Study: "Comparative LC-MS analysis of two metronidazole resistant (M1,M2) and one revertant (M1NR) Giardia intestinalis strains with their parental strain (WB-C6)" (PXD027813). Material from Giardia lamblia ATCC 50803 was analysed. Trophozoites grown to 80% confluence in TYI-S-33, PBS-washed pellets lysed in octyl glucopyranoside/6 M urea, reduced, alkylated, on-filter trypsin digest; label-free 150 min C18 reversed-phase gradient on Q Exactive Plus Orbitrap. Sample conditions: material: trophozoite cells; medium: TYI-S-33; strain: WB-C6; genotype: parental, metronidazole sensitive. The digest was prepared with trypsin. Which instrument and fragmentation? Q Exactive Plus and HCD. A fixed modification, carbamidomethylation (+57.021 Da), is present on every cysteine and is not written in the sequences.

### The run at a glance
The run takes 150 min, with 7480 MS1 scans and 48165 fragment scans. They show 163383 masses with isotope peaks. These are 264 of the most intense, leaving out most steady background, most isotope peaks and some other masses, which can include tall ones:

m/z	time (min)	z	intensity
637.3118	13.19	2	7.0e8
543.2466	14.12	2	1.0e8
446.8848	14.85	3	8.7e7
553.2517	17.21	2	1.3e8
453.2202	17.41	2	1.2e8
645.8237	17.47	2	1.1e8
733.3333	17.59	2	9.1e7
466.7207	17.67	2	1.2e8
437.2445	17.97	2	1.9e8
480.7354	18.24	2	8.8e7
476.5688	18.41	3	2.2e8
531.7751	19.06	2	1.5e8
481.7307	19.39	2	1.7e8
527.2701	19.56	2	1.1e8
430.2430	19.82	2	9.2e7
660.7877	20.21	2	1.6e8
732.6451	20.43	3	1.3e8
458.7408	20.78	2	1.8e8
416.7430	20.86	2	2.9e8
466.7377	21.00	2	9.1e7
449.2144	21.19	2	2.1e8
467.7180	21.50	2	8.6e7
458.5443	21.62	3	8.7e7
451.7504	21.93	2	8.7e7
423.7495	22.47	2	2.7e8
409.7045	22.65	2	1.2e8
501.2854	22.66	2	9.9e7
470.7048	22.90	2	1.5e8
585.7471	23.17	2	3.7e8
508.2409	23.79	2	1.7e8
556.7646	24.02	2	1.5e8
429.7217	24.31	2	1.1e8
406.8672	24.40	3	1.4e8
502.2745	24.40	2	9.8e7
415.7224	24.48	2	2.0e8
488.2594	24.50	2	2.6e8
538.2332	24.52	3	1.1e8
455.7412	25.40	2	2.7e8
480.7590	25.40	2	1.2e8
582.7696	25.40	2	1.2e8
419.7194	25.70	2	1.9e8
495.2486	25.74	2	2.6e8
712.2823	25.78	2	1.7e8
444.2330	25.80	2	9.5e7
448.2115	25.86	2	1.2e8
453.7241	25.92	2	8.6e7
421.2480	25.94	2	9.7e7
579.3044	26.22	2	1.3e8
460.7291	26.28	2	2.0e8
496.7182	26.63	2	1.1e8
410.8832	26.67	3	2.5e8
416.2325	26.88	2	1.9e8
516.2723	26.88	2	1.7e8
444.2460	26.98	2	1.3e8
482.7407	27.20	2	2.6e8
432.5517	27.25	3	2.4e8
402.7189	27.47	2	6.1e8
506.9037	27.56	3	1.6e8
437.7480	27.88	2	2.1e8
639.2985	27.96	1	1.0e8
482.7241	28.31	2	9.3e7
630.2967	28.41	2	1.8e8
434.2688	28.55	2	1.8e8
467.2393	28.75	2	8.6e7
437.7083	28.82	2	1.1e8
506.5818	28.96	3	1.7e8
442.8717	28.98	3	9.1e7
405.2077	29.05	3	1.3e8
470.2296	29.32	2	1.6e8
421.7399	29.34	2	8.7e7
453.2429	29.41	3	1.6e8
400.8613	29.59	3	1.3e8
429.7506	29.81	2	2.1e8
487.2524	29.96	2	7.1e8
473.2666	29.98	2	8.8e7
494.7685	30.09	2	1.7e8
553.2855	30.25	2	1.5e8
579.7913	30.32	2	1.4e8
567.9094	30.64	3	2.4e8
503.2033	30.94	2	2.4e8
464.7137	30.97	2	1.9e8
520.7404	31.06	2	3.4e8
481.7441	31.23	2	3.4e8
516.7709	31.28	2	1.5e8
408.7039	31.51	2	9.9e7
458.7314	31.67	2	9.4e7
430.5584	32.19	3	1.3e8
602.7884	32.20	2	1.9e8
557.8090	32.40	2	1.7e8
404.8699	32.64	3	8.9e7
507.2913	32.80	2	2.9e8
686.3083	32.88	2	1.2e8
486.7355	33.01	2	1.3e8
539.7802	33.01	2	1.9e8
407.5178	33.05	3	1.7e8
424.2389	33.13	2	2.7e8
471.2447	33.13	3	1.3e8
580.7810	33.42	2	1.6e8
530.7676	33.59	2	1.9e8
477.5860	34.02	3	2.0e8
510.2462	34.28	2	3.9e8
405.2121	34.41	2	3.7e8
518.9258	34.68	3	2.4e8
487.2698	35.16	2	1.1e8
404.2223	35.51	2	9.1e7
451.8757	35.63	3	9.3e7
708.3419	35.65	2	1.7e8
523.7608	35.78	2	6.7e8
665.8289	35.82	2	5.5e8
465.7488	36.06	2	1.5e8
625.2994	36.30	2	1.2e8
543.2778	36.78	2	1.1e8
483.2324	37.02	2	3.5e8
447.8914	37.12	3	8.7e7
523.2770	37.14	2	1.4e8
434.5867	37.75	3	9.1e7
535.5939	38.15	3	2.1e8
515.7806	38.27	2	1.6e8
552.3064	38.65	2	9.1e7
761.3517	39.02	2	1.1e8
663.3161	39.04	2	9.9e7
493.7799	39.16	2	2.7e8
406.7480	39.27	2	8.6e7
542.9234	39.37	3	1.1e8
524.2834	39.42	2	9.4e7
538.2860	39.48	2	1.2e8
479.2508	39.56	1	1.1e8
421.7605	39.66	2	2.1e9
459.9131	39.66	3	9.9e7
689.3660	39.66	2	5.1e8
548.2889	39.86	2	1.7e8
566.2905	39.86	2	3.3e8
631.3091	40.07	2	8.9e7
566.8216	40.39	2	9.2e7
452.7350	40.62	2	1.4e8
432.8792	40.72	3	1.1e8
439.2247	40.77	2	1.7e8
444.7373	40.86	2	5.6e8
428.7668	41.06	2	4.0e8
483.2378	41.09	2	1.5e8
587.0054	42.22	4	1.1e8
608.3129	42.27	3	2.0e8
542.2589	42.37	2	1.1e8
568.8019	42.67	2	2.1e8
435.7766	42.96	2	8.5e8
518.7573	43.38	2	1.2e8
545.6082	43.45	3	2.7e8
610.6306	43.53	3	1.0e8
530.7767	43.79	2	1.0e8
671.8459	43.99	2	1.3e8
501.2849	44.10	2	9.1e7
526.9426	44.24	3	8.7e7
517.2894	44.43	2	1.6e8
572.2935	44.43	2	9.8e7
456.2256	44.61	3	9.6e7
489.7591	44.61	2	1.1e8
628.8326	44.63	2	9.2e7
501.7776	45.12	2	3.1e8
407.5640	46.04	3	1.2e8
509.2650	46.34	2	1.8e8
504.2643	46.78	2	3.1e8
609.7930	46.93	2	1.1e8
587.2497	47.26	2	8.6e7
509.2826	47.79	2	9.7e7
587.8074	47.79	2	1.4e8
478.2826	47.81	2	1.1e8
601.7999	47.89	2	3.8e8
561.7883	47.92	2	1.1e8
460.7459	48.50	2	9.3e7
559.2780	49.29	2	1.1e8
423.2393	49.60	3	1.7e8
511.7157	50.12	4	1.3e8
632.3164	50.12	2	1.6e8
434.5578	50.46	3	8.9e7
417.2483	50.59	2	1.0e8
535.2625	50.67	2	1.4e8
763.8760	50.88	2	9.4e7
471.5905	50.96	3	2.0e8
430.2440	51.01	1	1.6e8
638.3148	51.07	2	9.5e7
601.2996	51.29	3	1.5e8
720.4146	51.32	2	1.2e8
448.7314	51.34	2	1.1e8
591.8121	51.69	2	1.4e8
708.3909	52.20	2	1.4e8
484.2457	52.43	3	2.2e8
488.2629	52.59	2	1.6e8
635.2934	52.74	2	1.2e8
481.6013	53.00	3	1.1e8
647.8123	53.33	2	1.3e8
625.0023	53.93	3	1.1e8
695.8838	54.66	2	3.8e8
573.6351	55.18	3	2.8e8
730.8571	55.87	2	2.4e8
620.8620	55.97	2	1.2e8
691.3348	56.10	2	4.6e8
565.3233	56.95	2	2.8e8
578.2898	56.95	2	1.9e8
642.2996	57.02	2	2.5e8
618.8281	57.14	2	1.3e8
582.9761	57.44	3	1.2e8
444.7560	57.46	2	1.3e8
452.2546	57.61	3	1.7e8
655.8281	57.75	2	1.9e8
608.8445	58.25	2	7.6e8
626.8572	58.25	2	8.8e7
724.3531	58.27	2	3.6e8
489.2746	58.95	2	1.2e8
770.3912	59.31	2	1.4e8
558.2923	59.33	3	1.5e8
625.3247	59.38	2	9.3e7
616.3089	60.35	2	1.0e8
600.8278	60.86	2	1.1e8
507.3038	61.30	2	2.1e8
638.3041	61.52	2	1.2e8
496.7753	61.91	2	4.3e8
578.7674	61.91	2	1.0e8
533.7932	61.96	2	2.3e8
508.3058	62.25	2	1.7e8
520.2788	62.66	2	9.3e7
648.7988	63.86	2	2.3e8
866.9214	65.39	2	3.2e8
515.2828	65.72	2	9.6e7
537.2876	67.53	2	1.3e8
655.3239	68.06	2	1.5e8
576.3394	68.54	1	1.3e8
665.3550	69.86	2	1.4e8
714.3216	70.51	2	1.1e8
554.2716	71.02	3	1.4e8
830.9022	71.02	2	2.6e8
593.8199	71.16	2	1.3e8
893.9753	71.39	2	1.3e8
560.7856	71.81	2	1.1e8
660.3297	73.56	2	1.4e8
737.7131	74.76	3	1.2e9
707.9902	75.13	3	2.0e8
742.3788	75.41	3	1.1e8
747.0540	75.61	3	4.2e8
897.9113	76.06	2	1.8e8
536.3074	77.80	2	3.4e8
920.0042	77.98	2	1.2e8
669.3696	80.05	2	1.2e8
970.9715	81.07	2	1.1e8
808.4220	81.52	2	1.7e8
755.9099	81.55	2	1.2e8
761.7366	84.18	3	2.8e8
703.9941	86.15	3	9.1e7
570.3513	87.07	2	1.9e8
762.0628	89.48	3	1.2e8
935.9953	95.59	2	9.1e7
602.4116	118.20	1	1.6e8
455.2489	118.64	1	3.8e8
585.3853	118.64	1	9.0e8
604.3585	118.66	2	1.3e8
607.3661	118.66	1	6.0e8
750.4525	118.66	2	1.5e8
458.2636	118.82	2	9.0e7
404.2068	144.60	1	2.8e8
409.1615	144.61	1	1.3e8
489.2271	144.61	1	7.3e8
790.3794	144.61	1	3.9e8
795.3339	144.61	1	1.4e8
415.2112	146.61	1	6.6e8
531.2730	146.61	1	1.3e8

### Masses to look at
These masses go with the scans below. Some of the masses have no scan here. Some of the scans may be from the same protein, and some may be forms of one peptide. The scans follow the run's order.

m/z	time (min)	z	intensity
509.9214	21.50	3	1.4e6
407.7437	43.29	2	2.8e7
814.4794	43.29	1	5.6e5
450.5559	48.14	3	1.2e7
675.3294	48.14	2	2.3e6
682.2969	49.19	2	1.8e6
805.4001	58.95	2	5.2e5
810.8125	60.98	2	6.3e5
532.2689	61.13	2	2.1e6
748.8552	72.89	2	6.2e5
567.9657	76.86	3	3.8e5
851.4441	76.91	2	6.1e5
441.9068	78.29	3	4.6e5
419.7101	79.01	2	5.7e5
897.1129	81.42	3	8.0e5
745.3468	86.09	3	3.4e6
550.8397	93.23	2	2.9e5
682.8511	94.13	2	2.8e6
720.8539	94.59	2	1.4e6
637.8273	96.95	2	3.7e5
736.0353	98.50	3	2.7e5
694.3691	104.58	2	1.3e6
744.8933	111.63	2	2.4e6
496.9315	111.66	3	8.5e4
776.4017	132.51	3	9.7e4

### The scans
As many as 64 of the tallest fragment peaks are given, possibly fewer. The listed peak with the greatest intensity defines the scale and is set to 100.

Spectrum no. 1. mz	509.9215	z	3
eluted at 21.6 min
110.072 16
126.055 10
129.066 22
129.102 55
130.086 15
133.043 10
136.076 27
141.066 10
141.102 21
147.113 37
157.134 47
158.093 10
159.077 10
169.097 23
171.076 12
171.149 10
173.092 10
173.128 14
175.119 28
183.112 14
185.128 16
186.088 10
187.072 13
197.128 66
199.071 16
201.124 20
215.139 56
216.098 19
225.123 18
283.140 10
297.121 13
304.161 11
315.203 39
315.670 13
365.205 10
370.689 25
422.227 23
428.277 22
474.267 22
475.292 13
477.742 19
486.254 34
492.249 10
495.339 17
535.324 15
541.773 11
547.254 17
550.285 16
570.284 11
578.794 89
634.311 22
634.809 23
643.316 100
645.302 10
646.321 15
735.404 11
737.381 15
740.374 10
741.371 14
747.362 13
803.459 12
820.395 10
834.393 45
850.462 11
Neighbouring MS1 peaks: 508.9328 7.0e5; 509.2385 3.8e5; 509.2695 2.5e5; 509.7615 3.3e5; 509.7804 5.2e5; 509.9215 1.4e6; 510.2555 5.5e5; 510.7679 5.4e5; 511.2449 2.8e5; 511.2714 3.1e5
Interpreted peaks: y11^2+ 643.316; y10^2+ 578.794; a2 215.139; y8^2+ 486.254; y1 175.119; y11-NH3^2+ 634.809; y7^2+ 422.227; y11-H2O^2+ 634.311; y3 428.277; y8-NH3^2+ 477.742; b2-H2O 225.123; y9^2+ 550.285; y5^2+ 315.670; y10-NH3^2+ 570.284; y9-NH3^2+ 541.773; y6^2+ 365.205; y1-NH3 158.093
Candidate sequences: {"EIEGQQNVSDRPR": "99%"}
Source protein: Uncharacterized protein (GL50803_0014689, A8BRU2)

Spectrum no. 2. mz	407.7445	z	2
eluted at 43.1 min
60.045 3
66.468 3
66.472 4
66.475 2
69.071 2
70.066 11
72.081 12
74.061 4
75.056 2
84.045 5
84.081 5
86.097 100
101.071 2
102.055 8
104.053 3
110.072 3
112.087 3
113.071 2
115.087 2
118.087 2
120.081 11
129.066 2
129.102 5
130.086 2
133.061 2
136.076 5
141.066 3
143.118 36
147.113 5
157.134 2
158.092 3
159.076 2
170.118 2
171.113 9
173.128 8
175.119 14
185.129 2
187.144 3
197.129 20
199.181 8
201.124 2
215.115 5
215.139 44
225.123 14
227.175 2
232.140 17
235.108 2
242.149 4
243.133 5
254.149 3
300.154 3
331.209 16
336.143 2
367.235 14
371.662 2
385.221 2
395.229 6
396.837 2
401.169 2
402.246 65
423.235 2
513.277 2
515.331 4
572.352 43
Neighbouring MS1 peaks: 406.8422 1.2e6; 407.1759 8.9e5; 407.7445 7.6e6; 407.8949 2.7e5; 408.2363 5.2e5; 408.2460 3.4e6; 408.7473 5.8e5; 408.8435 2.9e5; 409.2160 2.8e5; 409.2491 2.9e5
Interpreted peaks: imm L/I 86.097; y4 402.246; a2 215.139; y6 572.352; int(LG-CO) 143.118; y2 232.140; y3 331.209; y1 175.119; b2-H2O 225.123; imm V 72.081; int(LG) 171.113; a1 102.055; b4-H2O 395.229; b2 243.133; y2-NH3 215.115; imm E-H2O 84.045; y5 515.331; int(GIA) 242.149; b3 300.154; y1-NH3 158.092; imm R-NH3 112.087; int(IA-CO) 157.134; y4-NH3 385.221; int(IA) 185.129
Candidate sequences: {"ELGIAVGR": "99%"}
Source protein: Ribosomal protein L30 (GL50803_0014321, A8B5N7)

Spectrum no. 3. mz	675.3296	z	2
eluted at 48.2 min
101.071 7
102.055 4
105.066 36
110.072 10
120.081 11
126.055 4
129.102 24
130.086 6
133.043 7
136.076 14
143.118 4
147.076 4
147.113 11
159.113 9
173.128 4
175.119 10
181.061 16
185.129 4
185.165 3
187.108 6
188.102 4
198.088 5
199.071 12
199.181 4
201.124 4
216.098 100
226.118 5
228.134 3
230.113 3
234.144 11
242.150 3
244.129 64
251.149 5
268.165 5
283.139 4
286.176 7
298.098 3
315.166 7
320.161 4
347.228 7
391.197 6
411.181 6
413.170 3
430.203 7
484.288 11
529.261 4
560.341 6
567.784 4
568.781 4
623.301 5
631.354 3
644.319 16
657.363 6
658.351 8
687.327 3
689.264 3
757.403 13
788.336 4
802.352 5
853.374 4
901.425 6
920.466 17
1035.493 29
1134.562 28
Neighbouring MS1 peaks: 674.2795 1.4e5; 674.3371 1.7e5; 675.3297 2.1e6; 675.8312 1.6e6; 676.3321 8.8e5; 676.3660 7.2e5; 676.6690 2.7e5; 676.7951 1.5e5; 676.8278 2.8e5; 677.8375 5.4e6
Interpreted peaks: b2 216.098; y8 1035.493; y9 1134.562; y1-H2O 129.102; y7 920.466; y5 644.319; imm Y 136.076; y6 757.403; b2-NH3 199.071; y4 484.288; y2 234.144; y1 147.113; imm H 110.072; y3 347.228; imm C(cam) 133.043; b3 315.166; imm Q 101.071; int(LCH) 411.181; y1-NH3 130.086; int(HL) 251.149; b2-H2O 198.088; y10-NH3^2+ 623.301; int(LS-CO) 173.128; int(LS) 201.124; y9^2+ 567.784; a2 188.102; int(QV) 228.134; b4-NH3 413.170; int(CH) 298.098
Candidate sequences: {"SQVDYLCHLSK": "99%"}
Source protein: Ribosomal protein L30 (GL50803_0014321, A8B5N7)

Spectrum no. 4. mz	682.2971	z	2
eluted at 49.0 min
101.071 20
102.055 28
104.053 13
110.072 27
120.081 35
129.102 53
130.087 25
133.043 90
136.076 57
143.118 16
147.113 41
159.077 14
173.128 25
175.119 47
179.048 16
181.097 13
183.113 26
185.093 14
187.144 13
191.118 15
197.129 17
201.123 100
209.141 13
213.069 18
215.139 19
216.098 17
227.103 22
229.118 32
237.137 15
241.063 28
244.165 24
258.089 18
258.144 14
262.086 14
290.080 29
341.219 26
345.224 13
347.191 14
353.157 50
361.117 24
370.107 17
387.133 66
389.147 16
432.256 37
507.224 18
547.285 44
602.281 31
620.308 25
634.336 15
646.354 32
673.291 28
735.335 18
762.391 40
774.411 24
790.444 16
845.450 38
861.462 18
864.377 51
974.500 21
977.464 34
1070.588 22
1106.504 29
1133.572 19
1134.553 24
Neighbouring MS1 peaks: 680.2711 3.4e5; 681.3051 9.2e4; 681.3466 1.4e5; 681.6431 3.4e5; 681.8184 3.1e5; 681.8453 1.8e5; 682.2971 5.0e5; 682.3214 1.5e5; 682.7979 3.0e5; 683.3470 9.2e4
Interpreted peaks: a1 133.043; b3 387.133; y1-H2O 129.102; y7 864.377; y1 147.113; y8 977.464; y10^2+ 602.281; y9 1106.504; precursor-H2O^2+ 673.291; imm E 102.055; y1-NH3 130.087; y5 620.308; int(CAE) 361.117; b2 258.089; y6 735.335; y4 507.224; int(DIC) 389.147; y3 347.191; y2-H2O 258.144
Candidate sequences: {"CPEIEDICAEK": "99%"}
Source protein: Nucleolar GTPase (GL50803_0016498, A8BA45)
Probable co-eluting peptide: EVGNTVQNMTLR, 2+, precursor 681.35. Ions: y1 175.119; b2 229.118; y5 634.336; y6 762.391; y7 861.462; y10 1133.572

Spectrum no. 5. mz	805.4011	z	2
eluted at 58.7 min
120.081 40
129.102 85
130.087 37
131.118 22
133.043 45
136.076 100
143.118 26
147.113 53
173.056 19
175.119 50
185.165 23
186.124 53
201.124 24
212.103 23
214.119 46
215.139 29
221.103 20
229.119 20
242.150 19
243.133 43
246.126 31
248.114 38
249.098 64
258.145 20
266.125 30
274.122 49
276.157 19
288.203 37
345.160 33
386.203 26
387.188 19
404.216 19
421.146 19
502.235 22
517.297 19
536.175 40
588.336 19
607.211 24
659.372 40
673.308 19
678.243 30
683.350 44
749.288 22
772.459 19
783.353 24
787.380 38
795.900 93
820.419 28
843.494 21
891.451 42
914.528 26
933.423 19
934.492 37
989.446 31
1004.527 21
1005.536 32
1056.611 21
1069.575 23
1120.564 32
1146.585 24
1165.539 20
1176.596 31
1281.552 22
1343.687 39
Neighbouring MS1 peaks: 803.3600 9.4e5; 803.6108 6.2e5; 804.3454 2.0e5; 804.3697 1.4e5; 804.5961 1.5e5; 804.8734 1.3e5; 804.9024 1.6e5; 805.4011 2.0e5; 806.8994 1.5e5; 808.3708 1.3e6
Interpreted peaks: precursor-H2O^2+ 795.900; y1-H2O 129.102; b2-NH3 249.098; y1 147.113; int(AAA) 214.119; b5-NH3 536.175; y6 659.372; y14 1343.687; b2-H2O 248.114; y1-NH3 130.087; b7-NH3 678.243; b2 266.125; y9 914.528; y3-H2O 386.203; b6-NH3 607.211; b11-H2O^2+ 502.235; b8-NH3 749.288; y11 1056.611; y8 843.494; y2-H2O 258.145; y7 772.459; y4 517.297; y2 276.157; b4-NH3 421.146; y5 588.336; y3-NH3 387.188; y3 404.216
Candidate sequences: {"QHGDDAAAAIAALQEK as its M+1 isotope": "99%"}
Source protein: Prefoldin subunit 3 (GL50803_007030, A8BCS0)

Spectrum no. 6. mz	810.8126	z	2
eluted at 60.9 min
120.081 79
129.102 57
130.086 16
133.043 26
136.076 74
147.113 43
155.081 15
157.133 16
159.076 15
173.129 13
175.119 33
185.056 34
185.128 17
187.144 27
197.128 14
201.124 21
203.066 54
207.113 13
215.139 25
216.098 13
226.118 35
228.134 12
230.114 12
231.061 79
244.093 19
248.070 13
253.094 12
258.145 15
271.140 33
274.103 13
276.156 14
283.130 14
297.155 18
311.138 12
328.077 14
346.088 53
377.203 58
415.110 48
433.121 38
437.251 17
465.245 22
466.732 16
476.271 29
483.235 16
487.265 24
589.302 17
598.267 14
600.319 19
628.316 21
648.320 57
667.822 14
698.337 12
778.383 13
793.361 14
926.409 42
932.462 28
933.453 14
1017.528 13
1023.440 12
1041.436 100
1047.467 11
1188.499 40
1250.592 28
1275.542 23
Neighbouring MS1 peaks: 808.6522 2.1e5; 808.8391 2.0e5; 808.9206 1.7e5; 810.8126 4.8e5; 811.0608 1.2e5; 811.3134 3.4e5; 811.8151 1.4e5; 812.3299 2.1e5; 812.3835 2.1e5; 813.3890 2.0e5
Interpreted peaks: y9 1041.436; imm F 120.081; b2 231.061; imm Y 136.076; y3 377.203; y1-H2O 129.102; y6 648.320; a2 203.066; b3 346.088; b4-H2O 415.110; y1 147.113; y8 926.409; y10 1188.499; b4 433.121; y4 476.271; y11 1275.542; int(VT) 201.124; y1-NH3 130.086; y2-H2O 258.145; y2 276.156; b3-H2O 328.077; int(VT-CO) 173.129
Candidate sequences: {"DDDSFDDYGDVTEK": "99%"}
Source protein: Annexin (GL50803_0015076, A8BQ31)

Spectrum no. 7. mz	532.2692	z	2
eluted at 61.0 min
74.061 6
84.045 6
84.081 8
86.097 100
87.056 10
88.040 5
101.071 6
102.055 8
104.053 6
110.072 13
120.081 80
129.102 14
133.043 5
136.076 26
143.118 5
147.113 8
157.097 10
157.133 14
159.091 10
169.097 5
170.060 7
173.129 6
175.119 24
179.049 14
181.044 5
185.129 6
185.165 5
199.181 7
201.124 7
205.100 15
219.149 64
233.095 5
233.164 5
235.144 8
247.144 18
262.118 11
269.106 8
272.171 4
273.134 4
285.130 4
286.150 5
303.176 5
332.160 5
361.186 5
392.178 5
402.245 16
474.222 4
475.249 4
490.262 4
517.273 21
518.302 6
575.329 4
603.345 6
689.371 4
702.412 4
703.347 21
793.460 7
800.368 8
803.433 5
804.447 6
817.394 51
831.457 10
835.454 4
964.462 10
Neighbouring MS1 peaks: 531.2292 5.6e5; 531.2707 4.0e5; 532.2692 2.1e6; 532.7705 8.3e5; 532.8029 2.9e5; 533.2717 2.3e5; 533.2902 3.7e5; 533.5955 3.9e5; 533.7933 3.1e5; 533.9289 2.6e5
Interpreted peaks: imm F 120.081; a2 219.149; y6 817.394; y1 175.119; y5 703.347; y4 517.273; b2 247.144; y3 402.245; int(FN) 262.118; imm N 87.056; y7 964.462; imm W 159.091; y6-NH3 800.368; imm Q-NH3 84.045; imm Q 101.071; imm D 88.040; b3 361.186; y2-NH3 286.150; y2 303.176; y7-NH3^2+ 474.222
Candidate sequences: {"VFNWDVQR": "99%"}
Source protein: Prefoldin subunit 3 (GL50803_007030, A8BCS0)

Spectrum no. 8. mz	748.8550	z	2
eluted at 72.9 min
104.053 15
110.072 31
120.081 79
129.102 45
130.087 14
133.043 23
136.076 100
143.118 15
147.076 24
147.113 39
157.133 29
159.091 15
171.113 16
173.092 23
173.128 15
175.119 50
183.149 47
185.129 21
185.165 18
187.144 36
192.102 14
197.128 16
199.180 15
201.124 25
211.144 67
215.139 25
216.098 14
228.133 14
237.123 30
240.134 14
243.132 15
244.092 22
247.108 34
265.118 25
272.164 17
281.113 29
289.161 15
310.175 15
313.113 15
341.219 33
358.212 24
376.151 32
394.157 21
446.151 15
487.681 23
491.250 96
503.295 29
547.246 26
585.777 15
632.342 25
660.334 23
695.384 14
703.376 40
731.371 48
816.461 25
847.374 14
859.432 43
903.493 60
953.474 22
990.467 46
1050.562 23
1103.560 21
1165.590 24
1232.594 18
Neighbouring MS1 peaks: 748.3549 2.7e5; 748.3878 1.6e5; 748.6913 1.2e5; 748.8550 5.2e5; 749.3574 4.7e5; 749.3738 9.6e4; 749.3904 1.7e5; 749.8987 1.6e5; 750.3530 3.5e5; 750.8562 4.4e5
Interpreted peaks: imm Y 136.076; y1 175.119; y6 731.371; y8 990.467; y7 859.432; b2-H2O 247.108; b3-H2O 376.151; a2 237.123; y4 547.246; b2 265.118; y5 660.334; y9 1103.560; b3 394.157; y10 1232.594; imm M 104.053; y2 289.161
Candidate sequences: {"YTELMQAIEENR": "99%"}
Source protein: Ankyrin repeat protein 1 (GL50803_0016534, A8B5R0)

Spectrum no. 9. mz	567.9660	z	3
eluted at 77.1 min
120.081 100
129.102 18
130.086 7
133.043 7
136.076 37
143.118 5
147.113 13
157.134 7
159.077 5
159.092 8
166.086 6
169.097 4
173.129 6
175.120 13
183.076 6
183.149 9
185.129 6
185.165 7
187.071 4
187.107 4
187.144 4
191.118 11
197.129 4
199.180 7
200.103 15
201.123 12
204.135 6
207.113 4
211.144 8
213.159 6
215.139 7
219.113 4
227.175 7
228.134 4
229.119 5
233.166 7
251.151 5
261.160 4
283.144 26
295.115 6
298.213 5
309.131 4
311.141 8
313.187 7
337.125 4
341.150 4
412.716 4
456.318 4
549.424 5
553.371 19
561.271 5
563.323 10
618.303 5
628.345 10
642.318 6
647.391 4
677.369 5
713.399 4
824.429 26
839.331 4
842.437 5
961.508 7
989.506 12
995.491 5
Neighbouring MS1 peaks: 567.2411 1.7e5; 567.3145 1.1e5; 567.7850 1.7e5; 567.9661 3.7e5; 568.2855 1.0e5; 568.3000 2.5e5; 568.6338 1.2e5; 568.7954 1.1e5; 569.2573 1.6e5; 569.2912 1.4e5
Interpreted peaks: imm F 120.081; y5 553.371; y1-H2O 129.102; b2 200.103; y1 147.113; imm C(cam) 133.043; b3 313.187; y1-NH3 130.086; b2-NH3 183.076; y9-NH3 995.491; y6 713.399; y4 456.318
Candidate sequences: {"AQLVFMANNCPPLVK": "90%"}
Source protein: Ribosomal protein L30 (GL50803_0014321, A8B5N7)

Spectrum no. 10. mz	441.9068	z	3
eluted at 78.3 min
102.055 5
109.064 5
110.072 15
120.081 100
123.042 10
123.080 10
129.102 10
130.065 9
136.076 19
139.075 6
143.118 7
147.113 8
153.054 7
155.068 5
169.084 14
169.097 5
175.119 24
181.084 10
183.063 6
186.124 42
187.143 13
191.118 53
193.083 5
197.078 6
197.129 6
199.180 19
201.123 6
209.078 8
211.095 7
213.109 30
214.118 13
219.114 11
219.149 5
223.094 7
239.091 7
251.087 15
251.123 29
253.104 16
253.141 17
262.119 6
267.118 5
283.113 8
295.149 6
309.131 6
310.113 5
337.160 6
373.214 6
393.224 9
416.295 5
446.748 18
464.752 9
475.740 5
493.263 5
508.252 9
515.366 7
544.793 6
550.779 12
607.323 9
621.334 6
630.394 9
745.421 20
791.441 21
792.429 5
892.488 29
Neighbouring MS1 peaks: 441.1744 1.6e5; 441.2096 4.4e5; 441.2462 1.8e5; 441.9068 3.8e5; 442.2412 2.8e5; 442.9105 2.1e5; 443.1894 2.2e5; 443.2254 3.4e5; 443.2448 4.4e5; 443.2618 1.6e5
Interpreted peaks: imm F 120.081; a2 191.118; y7 892.488; y1 175.119; y6 745.421; y7^2+ 446.748; b2 219.114; y5 630.394; int(FNVF) 508.252; y4 515.366; y9-NH3^2+ 544.793; y6^2+ 373.214; y3 416.295
Candidate sequences: {"AFNVFDDVLKR": "99%"}
Source protein: Nucleolar GTPase (GL50803_0016498, A8BA45)

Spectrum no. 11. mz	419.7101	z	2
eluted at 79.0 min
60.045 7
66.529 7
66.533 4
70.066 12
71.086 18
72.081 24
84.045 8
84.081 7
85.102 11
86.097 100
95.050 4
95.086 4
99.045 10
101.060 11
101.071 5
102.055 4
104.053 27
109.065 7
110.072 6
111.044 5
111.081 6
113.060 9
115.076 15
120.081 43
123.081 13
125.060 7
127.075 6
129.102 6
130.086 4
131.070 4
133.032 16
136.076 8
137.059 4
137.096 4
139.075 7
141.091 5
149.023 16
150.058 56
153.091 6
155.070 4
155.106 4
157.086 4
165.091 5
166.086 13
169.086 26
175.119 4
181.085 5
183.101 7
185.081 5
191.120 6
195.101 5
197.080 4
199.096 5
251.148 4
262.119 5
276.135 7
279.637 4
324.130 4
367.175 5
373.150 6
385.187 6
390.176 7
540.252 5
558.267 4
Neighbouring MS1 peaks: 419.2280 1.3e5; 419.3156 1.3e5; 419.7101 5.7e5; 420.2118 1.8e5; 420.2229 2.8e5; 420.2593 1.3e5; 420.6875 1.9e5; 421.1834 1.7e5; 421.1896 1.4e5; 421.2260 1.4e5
Interpreted peaks: no ion series assigned
Candidate sequences: unassigned

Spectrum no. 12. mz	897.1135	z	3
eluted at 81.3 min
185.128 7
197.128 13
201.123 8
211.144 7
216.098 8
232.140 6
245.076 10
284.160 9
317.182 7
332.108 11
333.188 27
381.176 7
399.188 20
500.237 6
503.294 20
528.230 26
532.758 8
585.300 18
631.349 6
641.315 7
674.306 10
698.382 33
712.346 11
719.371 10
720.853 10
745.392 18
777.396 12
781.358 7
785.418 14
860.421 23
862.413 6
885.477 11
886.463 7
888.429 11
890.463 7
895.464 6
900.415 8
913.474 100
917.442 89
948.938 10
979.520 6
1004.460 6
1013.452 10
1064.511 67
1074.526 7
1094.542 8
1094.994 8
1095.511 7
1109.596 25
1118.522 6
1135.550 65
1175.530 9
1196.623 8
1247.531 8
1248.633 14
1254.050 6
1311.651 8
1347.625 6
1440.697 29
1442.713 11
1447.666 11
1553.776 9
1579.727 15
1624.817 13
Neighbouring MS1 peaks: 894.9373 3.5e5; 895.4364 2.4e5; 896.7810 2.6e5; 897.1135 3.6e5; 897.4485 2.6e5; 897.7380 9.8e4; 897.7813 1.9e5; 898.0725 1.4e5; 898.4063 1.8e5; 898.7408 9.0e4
Interpreted peaks: b8 913.474; y9 917.442; y10 1064.511; y11 1135.550; b6 698.382; b13 1440.697; y3 333.188; int(PVSDE) 528.230; b10 1109.596; y8 860.421; y5 503.294; int(PVSD) 399.188; b5 585.300; y7 745.392; y15 1579.727; b7 785.418; y12 1248.633; int(PV) 197.128; b15 1624.817; b14^2+ 777.396; int(SDE) 332.108; a8 885.477; b13-NH3^2+ 712.346; y17^2+ 888.429; b13^2+ 720.853; int(DE) 245.076; b14 1553.776; int(PVS) 284.160; y9-NH3 900.415; int(SQ) 216.098; int(LS) 201.123; b11 1196.623; b12 1311.651; y10^2+ 532.758; int(IA) 185.128; y15-H2O^2+ 781.358; int(PVSDEI) 641.315; b8-H2O 895.464; y11-NH3 1118.522; y6 631.349
Candidate sequences: {"RADELLSQPVSDEIAFGDNQGLSAR as its M+1 isotope": "99%"}
Source protein: Nucleolar GTPase (GL50803_0016498, A8BA45)

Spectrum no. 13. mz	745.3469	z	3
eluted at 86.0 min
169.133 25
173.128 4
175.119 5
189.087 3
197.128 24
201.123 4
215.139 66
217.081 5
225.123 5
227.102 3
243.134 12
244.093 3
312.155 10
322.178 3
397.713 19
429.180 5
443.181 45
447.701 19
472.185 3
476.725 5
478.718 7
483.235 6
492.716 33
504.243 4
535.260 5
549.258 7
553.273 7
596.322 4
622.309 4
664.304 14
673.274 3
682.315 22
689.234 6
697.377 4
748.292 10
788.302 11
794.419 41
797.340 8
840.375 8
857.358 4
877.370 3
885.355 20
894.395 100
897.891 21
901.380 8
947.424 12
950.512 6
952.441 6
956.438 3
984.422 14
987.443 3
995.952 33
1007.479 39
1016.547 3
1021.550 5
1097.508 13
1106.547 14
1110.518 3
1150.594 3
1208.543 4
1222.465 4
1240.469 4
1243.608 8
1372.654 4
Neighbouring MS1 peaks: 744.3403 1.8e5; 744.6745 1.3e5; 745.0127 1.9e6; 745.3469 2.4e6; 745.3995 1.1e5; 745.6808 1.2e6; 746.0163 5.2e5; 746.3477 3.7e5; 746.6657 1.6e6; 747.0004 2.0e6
Interpreted peaks: y7 894.395; a2 215.139; y8 1007.479; y16^2+ 995.952; int(PV-CO) 169.133; int(PV) 197.128; y5 682.315; y14^2+ 897.891; y7^2+ 447.701; y9 1106.547; y5-H2O 664.304; b2 243.134; y15^2+ 947.424; int(PVD) 312.155; int(PVDCFE) 748.292; y6 797.340; y13^2+ 840.375; y10 1243.608; y4 553.273; b2-H2O 225.123; y1 175.119; y4-H2O 535.260; y8^2+ 504.243; b10-H2O 1208.543; y10^2+ 622.309; y11 1372.654; y7-NH3 877.370; int(PVDC) 472.185; b3-H2O 322.178; y16-NH3^2+ 987.443
Candidate sequences: {"ELPVDCFEHVLPDEYNTR as its M+1 isotope": "99%"}
Source protein: Prefoldin subunit 3 (GL50803_007030, A8BCS0)

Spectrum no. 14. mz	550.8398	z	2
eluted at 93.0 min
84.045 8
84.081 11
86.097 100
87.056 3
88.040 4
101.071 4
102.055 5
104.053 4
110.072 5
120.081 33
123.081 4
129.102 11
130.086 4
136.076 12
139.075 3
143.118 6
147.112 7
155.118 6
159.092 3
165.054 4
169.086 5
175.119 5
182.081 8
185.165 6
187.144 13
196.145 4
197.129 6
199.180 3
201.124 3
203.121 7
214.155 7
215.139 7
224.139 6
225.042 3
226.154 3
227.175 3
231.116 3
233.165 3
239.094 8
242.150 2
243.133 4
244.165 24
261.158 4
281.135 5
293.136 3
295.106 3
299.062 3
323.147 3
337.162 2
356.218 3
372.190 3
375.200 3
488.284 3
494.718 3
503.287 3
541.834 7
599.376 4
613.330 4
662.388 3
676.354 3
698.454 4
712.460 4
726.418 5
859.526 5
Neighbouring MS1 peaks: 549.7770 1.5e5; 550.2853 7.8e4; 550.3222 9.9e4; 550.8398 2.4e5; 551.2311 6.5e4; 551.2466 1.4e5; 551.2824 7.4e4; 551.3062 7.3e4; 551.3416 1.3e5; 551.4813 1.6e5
Interpreted peaks: imm L/I 86.097; imm F 120.081; y2 244.165; imm K-NH3 84.081; y1-H2O 129.102; imm E-H2O 84.045; a2 214.155; y1 147.112; precursor-H2O^2+ 541.834; int(LE-CO) 215.139; b2-H2O 224.139; imm E 102.055; b6-H2O 726.418; y7 859.526; a1 101.071; y5 599.376; b5-H2O 613.330; int(LE) 243.133; int(LF) 261.158; y6 712.460; y1-NH3 130.086; int(LL-CO) 199.180; y2-H2O 226.154; int(LF-CO) 233.165; b3-NH3 372.190; int(LL) 227.175; int(LFLE) 503.287; int(LEL) 356.218; b2 242.150
Candidate sequences: {"QLFLELLPK": "99%"}
Source protein: Uncharacterized protein (GL50803_0014689, A8BRU2)

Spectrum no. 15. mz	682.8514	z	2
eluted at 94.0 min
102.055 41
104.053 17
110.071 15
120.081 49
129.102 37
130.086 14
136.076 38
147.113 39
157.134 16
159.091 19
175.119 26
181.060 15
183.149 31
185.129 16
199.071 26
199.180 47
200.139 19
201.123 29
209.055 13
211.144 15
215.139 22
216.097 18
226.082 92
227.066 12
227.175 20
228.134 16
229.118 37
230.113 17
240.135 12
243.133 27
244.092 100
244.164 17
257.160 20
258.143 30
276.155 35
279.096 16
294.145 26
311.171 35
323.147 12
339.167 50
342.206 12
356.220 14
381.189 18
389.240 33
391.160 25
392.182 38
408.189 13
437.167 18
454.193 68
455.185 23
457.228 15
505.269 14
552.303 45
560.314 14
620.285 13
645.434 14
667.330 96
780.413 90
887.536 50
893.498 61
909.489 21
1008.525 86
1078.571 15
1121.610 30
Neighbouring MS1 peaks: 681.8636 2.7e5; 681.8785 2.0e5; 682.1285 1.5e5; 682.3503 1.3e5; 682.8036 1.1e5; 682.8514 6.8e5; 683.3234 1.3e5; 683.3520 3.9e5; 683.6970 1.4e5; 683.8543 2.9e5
Interpreted peaks: b2 244.092; y5 667.330; b2-H2O 226.082; y6 780.413; y8 1008.525; b4-H2O 454.193; y7 893.498; b3-H2O 339.167; int(LI-CO) 199.180; y4 552.303; a1 102.055; y1 147.113; imm Y 136.076; int(IDY) 392.182; int(LD) 229.118; y1-H2O 129.102; y2 276.155; y3 389.240; y9 1121.610; y2-H2O 258.143; int(LD-CO) 201.123; int(LE) 243.133; int(LE-CO) 215.139; int(LI) 227.175; int(NL-CO) 200.139; a2 216.097; int(DY) 279.096; int(NL) 228.134; int(DLID) 457.228; y1-NH3 130.086; int(LIDY) 505.269; b2-NH3 227.066
Candidate sequences: {"ENLDLIDYLEK": "99%"}
Source protein: Prefoldin subunit 3 (GL50803_007030, A8BCS0)

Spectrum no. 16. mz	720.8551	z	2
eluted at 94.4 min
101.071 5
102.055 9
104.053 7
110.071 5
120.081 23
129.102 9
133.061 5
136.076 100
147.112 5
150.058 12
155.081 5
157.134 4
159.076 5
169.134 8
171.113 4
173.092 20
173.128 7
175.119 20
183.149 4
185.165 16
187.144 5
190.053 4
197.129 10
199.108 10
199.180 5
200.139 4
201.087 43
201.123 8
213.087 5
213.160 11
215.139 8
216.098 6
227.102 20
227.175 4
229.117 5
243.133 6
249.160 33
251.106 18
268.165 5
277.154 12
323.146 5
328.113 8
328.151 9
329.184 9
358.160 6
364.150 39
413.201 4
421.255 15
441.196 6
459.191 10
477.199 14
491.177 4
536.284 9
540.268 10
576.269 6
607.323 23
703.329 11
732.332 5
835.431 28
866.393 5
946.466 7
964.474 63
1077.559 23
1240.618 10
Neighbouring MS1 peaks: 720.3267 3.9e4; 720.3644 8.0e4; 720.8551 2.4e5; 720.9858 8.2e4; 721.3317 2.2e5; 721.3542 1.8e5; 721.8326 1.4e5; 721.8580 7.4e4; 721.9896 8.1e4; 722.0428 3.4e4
Interpreted peaks: imm Y 136.076; y8 964.474; b2 201.087; b3 364.150; int(YI-CO) 249.160; y7 835.431; y5 607.323; y9 1077.559; imm F 120.081; a2 173.092; y1 175.119; y3 421.255; int(YI) 277.154; y10 1240.618; imm E 102.055; y4 536.284; int(DI-CO) 201.123; int(IE-CO) 215.139; y8-H2O 946.466; int(IE) 243.133; int(IED) 358.160; int(DI) 229.117
Candidate sequences: {"AEYIEDIADFVR": "99%"}
Source protein: Prefoldin subunit 3 (GL50803_007030, A8BCS0)

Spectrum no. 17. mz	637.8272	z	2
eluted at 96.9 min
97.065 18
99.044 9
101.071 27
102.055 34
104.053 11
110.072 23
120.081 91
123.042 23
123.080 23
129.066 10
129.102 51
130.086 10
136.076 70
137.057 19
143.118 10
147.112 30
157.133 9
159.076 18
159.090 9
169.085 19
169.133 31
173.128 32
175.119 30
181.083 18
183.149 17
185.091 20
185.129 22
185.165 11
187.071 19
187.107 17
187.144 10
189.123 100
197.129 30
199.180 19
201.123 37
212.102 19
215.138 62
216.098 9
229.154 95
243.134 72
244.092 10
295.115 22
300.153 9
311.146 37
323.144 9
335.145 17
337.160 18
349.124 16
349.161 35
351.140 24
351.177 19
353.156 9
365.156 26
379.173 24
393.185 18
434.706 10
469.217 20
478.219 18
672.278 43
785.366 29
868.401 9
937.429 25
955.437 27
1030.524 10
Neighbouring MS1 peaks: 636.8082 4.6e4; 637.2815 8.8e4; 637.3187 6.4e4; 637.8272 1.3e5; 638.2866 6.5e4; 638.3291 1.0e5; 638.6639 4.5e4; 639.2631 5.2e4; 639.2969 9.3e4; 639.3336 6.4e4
Interpreted peaks: y2 189.123; b2 243.134; a2 215.138; b7 672.278; imm E 102.055; b8 785.366; b10-H2O 955.437; int(AGD) 244.092; int(ADL) 300.153; b9-H2O 868.401
Candidate sequences: {"LEAGDADLTSILG": "55%", "LEAGDADLTSIIG": "25%", "something unlisted": "20%"}
Source protein: Ribosomal protein L30 (GL50803_0014321, A8B5N7), if the peptide is right

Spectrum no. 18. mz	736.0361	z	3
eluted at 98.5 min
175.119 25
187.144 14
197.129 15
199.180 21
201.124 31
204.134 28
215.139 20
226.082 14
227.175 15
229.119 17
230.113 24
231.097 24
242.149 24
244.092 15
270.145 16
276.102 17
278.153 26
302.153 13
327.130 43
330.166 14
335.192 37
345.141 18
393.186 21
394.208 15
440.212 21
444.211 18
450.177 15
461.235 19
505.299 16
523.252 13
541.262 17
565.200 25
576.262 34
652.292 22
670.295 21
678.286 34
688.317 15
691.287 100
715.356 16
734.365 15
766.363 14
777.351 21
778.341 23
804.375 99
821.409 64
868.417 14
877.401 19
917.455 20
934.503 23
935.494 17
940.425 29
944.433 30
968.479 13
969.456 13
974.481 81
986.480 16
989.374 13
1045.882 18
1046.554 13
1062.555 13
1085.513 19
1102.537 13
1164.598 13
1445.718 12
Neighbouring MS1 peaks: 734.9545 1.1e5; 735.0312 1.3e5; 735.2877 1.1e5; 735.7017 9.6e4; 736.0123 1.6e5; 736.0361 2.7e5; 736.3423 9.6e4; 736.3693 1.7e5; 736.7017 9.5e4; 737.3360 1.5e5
Interpreted peaks: y7-NH3 804.375; y7 821.409; b2 201.124; b9 944.433; y2 278.153; y8 934.503; y3 393.186; y8-NH3 917.455; int(DVTQ) 444.211; b3-H2O 270.145; b7 715.356; y6 734.365; int(ISE) 330.166; y9 1062.555
Candidate sequences: {"LSSLQADNDVTQISELVDMK": "90%"}
Source protein: Ankyrin repeat protein 1 (GL50803_0016534, A8B5R0)

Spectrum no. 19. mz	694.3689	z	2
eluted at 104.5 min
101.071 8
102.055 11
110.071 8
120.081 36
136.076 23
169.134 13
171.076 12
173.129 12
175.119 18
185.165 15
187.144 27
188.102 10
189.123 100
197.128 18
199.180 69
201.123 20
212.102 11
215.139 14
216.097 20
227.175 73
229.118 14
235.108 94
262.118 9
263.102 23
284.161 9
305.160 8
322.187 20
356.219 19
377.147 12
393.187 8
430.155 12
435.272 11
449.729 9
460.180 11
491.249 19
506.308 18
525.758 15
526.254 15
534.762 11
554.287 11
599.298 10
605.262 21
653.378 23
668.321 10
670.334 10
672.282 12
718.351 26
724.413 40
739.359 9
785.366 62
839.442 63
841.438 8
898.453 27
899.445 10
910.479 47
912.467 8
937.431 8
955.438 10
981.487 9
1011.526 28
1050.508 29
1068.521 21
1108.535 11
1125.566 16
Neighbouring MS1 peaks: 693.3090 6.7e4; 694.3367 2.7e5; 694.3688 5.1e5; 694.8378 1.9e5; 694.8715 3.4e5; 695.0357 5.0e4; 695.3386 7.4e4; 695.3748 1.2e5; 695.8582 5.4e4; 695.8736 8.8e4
Interpreted peaks: y2 189.123; b2 227.175; a2 199.180; b8 785.366; b9 898.453; b11-H2O 1068.521; b3 356.219; imm E 102.055; b6 599.298; b7 670.334; b10-H2O 981.487
Candidate sequences: {"ILEAGDADLTSILG": "99%"}
Source protein: Ribosomal protein L30 (GL50803_0014321, A8B5N7)

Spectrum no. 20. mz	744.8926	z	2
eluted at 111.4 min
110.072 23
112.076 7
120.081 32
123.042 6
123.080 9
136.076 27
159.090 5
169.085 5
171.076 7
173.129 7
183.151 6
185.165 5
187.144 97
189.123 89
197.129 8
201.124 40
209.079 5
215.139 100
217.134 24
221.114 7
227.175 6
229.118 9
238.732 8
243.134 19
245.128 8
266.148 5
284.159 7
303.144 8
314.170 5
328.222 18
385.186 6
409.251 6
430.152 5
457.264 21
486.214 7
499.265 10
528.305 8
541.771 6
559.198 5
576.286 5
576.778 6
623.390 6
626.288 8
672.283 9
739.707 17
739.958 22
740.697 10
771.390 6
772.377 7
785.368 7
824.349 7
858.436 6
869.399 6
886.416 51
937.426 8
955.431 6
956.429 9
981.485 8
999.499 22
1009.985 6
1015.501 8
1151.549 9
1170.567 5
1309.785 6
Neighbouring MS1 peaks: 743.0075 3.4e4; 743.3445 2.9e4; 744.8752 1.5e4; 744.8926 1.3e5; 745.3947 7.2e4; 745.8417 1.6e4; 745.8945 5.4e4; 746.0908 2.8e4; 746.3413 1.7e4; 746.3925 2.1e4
Relative to scan 19, this peptide measures about 101.05 Da heavier. Shared peaks include scan 19's y2. Moved by the same mass: that scan's b2 to 328.222 (b3 here), b3 to 457.264 (b4 here), b7 to 771.390 (b8 here), b8 to 886.416 (b9 here), b9 to 999.499 (b10 here).
Interpreted peaks: b2 215.139; a2 187.144; y2 189.123; b9 886.416; int(SI) 201.124; b10 999.499; b4 457.264; int(LE) 243.134; b3 328.222; int(DL) 229.118; b10-H2O 981.485; b5 528.305; b2-H2O 197.129; int(SI-CO) 173.129; int(IL) 227.175; b8 771.390; int(LEA) 314.170
Candidate sequences: {"TILEAGDADLTSILG": "99%"}
Source protein: Ribosomal protein L30 (GL50803_0014321, A8B5N7)

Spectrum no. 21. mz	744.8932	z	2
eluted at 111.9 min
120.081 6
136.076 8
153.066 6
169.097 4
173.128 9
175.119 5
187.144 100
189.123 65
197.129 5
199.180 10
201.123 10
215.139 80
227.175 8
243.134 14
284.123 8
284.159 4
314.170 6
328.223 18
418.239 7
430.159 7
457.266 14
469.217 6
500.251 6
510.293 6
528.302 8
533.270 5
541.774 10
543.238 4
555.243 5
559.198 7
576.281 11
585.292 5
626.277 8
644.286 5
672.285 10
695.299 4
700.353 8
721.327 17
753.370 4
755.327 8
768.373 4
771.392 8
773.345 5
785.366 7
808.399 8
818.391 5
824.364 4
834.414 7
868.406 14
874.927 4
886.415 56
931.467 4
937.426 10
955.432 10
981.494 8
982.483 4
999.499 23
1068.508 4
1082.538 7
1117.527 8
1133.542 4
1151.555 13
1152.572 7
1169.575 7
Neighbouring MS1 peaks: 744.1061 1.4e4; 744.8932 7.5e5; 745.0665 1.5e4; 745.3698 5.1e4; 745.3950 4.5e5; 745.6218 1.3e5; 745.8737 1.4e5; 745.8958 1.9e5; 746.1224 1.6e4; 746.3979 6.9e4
The same precursor as scan 20. Shared peaks include that scan's b2, b3, b4, b5, b8, b9, b10 and y2.
Interpreted peaks: a2 187.144; b2 215.139; y2 189.123; b9 886.415; b10 999.499; b3 328.223; b9-H2O 868.406; b4 457.266; int(LE) 243.134; int(SI) 201.123; int(IL-CO) 199.180; int(SI-CO) 173.128; b7 700.353; b5 528.302; b10-H2O 981.494; int(IL) 227.175; b8 771.392; b11-H2O 1082.538; b12-H2O 1169.575; int(LEA) 314.170; b5-H2O 510.293; b2-H2O 197.129
Candidate sequences: {"TILEAGDADLTSILG": "99%"}
Source protein: Ribosomal protein L30 (GL50803_0014321, A8B5N7)

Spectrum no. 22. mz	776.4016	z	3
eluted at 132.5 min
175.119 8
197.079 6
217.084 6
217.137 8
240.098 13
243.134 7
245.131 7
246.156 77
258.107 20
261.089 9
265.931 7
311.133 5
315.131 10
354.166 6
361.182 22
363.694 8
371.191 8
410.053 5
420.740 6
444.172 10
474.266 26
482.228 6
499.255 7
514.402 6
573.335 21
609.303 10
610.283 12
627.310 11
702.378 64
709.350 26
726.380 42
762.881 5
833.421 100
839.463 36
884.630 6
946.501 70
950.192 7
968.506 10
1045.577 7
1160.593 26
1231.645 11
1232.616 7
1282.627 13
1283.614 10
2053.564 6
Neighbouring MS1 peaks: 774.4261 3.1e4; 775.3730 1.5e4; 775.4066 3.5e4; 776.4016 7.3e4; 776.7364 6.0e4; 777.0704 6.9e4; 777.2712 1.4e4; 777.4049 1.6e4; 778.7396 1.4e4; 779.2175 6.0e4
Interpreted peaks: y7 833.421; y2 246.156; y8 946.501; y6 702.378; b6 726.380; b7 839.463; b6-NH3 709.350; y10 1160.593; y4 474.266; y3 361.182; y5 573.335; b2 258.107; b2-H2O 240.098; b11 1282.627; b5-NH3 610.283; y11 1231.645; b5 627.310; int(QAD) 315.131; b5-H2O 609.303; int(EQAD) 444.172; b8 968.506; int(ME) 261.089; int(IM-CO) 217.137; y1 175.119; b3 371.191; int(EL) 243.134; b4 499.255; y9 1045.577; int(IM) 245.131; b3-NH3 354.166; b4-NH3 482.228
Candidate sequences: {"QELQQVIEQADVIMEVIDAR": "99%"}
Source protein: Nucleolar GTPase (GL50803_0016498, A8BA45)

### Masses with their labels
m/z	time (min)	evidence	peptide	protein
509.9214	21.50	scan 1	EIEGQQNVSDRPR	Uncharacterized protein (A8BRU2)
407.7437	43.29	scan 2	ELGIAVGR	Ribosomal protein L30 (A8B5N7)
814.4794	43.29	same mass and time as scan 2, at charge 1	ELGIAVGR	Ribosomal protein L30 (A8B5N7)
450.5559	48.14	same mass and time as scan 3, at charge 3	SQVDYLCHLSK	Ribosomal protein L30 (A8B5N7)
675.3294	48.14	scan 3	SQVDYLCHLSK	Ribosomal protein L30 (A8B5N7)
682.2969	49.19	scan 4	CPEIEDICAEK	Nucleolar GTPase (A8BA45)
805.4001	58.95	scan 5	QHGDDAAAAIAALQEK as its M+1 isotope	Prefoldin subunit 3 (A8BCS0)
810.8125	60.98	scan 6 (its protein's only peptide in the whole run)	DDDSFDDYGDVTEK	Annexin (A8BQ31) (rests on one peptide)
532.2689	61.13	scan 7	VFNWDVQR	Prefoldin subunit 3 (A8BCS0)
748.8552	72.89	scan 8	YTELMQAIEENR	Ankyrin repeat protein 1 (A8B5R0)
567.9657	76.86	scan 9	AQLVFMANNCPPLVK	Ribosomal protein L30 (A8B5N7)
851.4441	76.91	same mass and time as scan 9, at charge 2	AQLVFMANNCPPLVK	Ribosomal protein L30 (A8B5N7)
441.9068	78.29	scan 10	AFNVFDDVLKR	Nucleolar GTPase (A8BA45)
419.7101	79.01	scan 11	not assigned	-
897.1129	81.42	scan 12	RADELLSQPVSDEIAFGDNQGLSAR as its M+1 isotope	Nucleolar GTPase (A8BA45)
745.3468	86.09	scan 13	ELPVDCFEHVLPDEYNTR as its M+1 isotope	Prefoldin subunit 3 (A8BCS0)
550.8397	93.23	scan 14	QLFLELLPK	Uncharacterized protein (A8BRU2)
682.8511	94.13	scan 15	ENLDLIDYLEK	Prefoldin subunit 3 (A8BCS0)
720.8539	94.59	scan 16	AEYIEDIADFVR	Prefoldin subunit 3 (A8BCS0)
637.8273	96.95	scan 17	LEAGDADLTSILG (uncertain)	Ribosomal protein L30 (A8B5N7), if the peptide is right
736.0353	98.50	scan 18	LSSLQADNDVTQISELVDMK	Ankyrin repeat protein 1 (A8B5R0)
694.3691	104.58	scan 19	ILEAGDADLTSILG	Ribosomal protein L30 (A8B5N7)
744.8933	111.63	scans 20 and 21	TILEAGDADLTSILG	Ribosomal protein L30 (A8B5N7)
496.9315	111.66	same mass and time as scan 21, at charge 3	TILEAGDADLTSILG	Ribosomal protein L30 (A8B5N7)
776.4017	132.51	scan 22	QELQQVIEQADVIMEVIDAR	Nucleolar GTPase (A8BA45)

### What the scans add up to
- Scans 1 and 14: 2 peptides of Uncharacterized protein (GL50803_0014689, A8BRU2). These scans cover residues 75-83 and 437-449 of its 875 residues.
- Scans 2, 3, 9, 19, 20 and 21: 5 peptides of Ribosomal protein L30 (GL50803_0014321, A8B5N7). These scans cover residues 43-68, 80-87 and 95-109 of its 109 residues. Scan 17 may belong here too.
- Scans 4, 10, 12 and 22: 4 peptides of Nucleolar GTPase (GL50803_0016498, A8BA45). These scans cover residues 134-153, 160-170, 373-383 and 396-420 of its 541 residues.
- Scans 5, 7, 13, 15 and 16: 5 peptides of Prefoldin subunit 3 (GL50803_007030, A8BCS0). These scans cover residues 7-24, 29-56, 83-93 and 176-183 of its 192 residues.
- Scans 8 and 18: 2 peptides of Ankyrin repeat protein 1 (GL50803_0016534, A8B5R0). These scans cover residues 622-641 and 938-949 of its 1028 residues.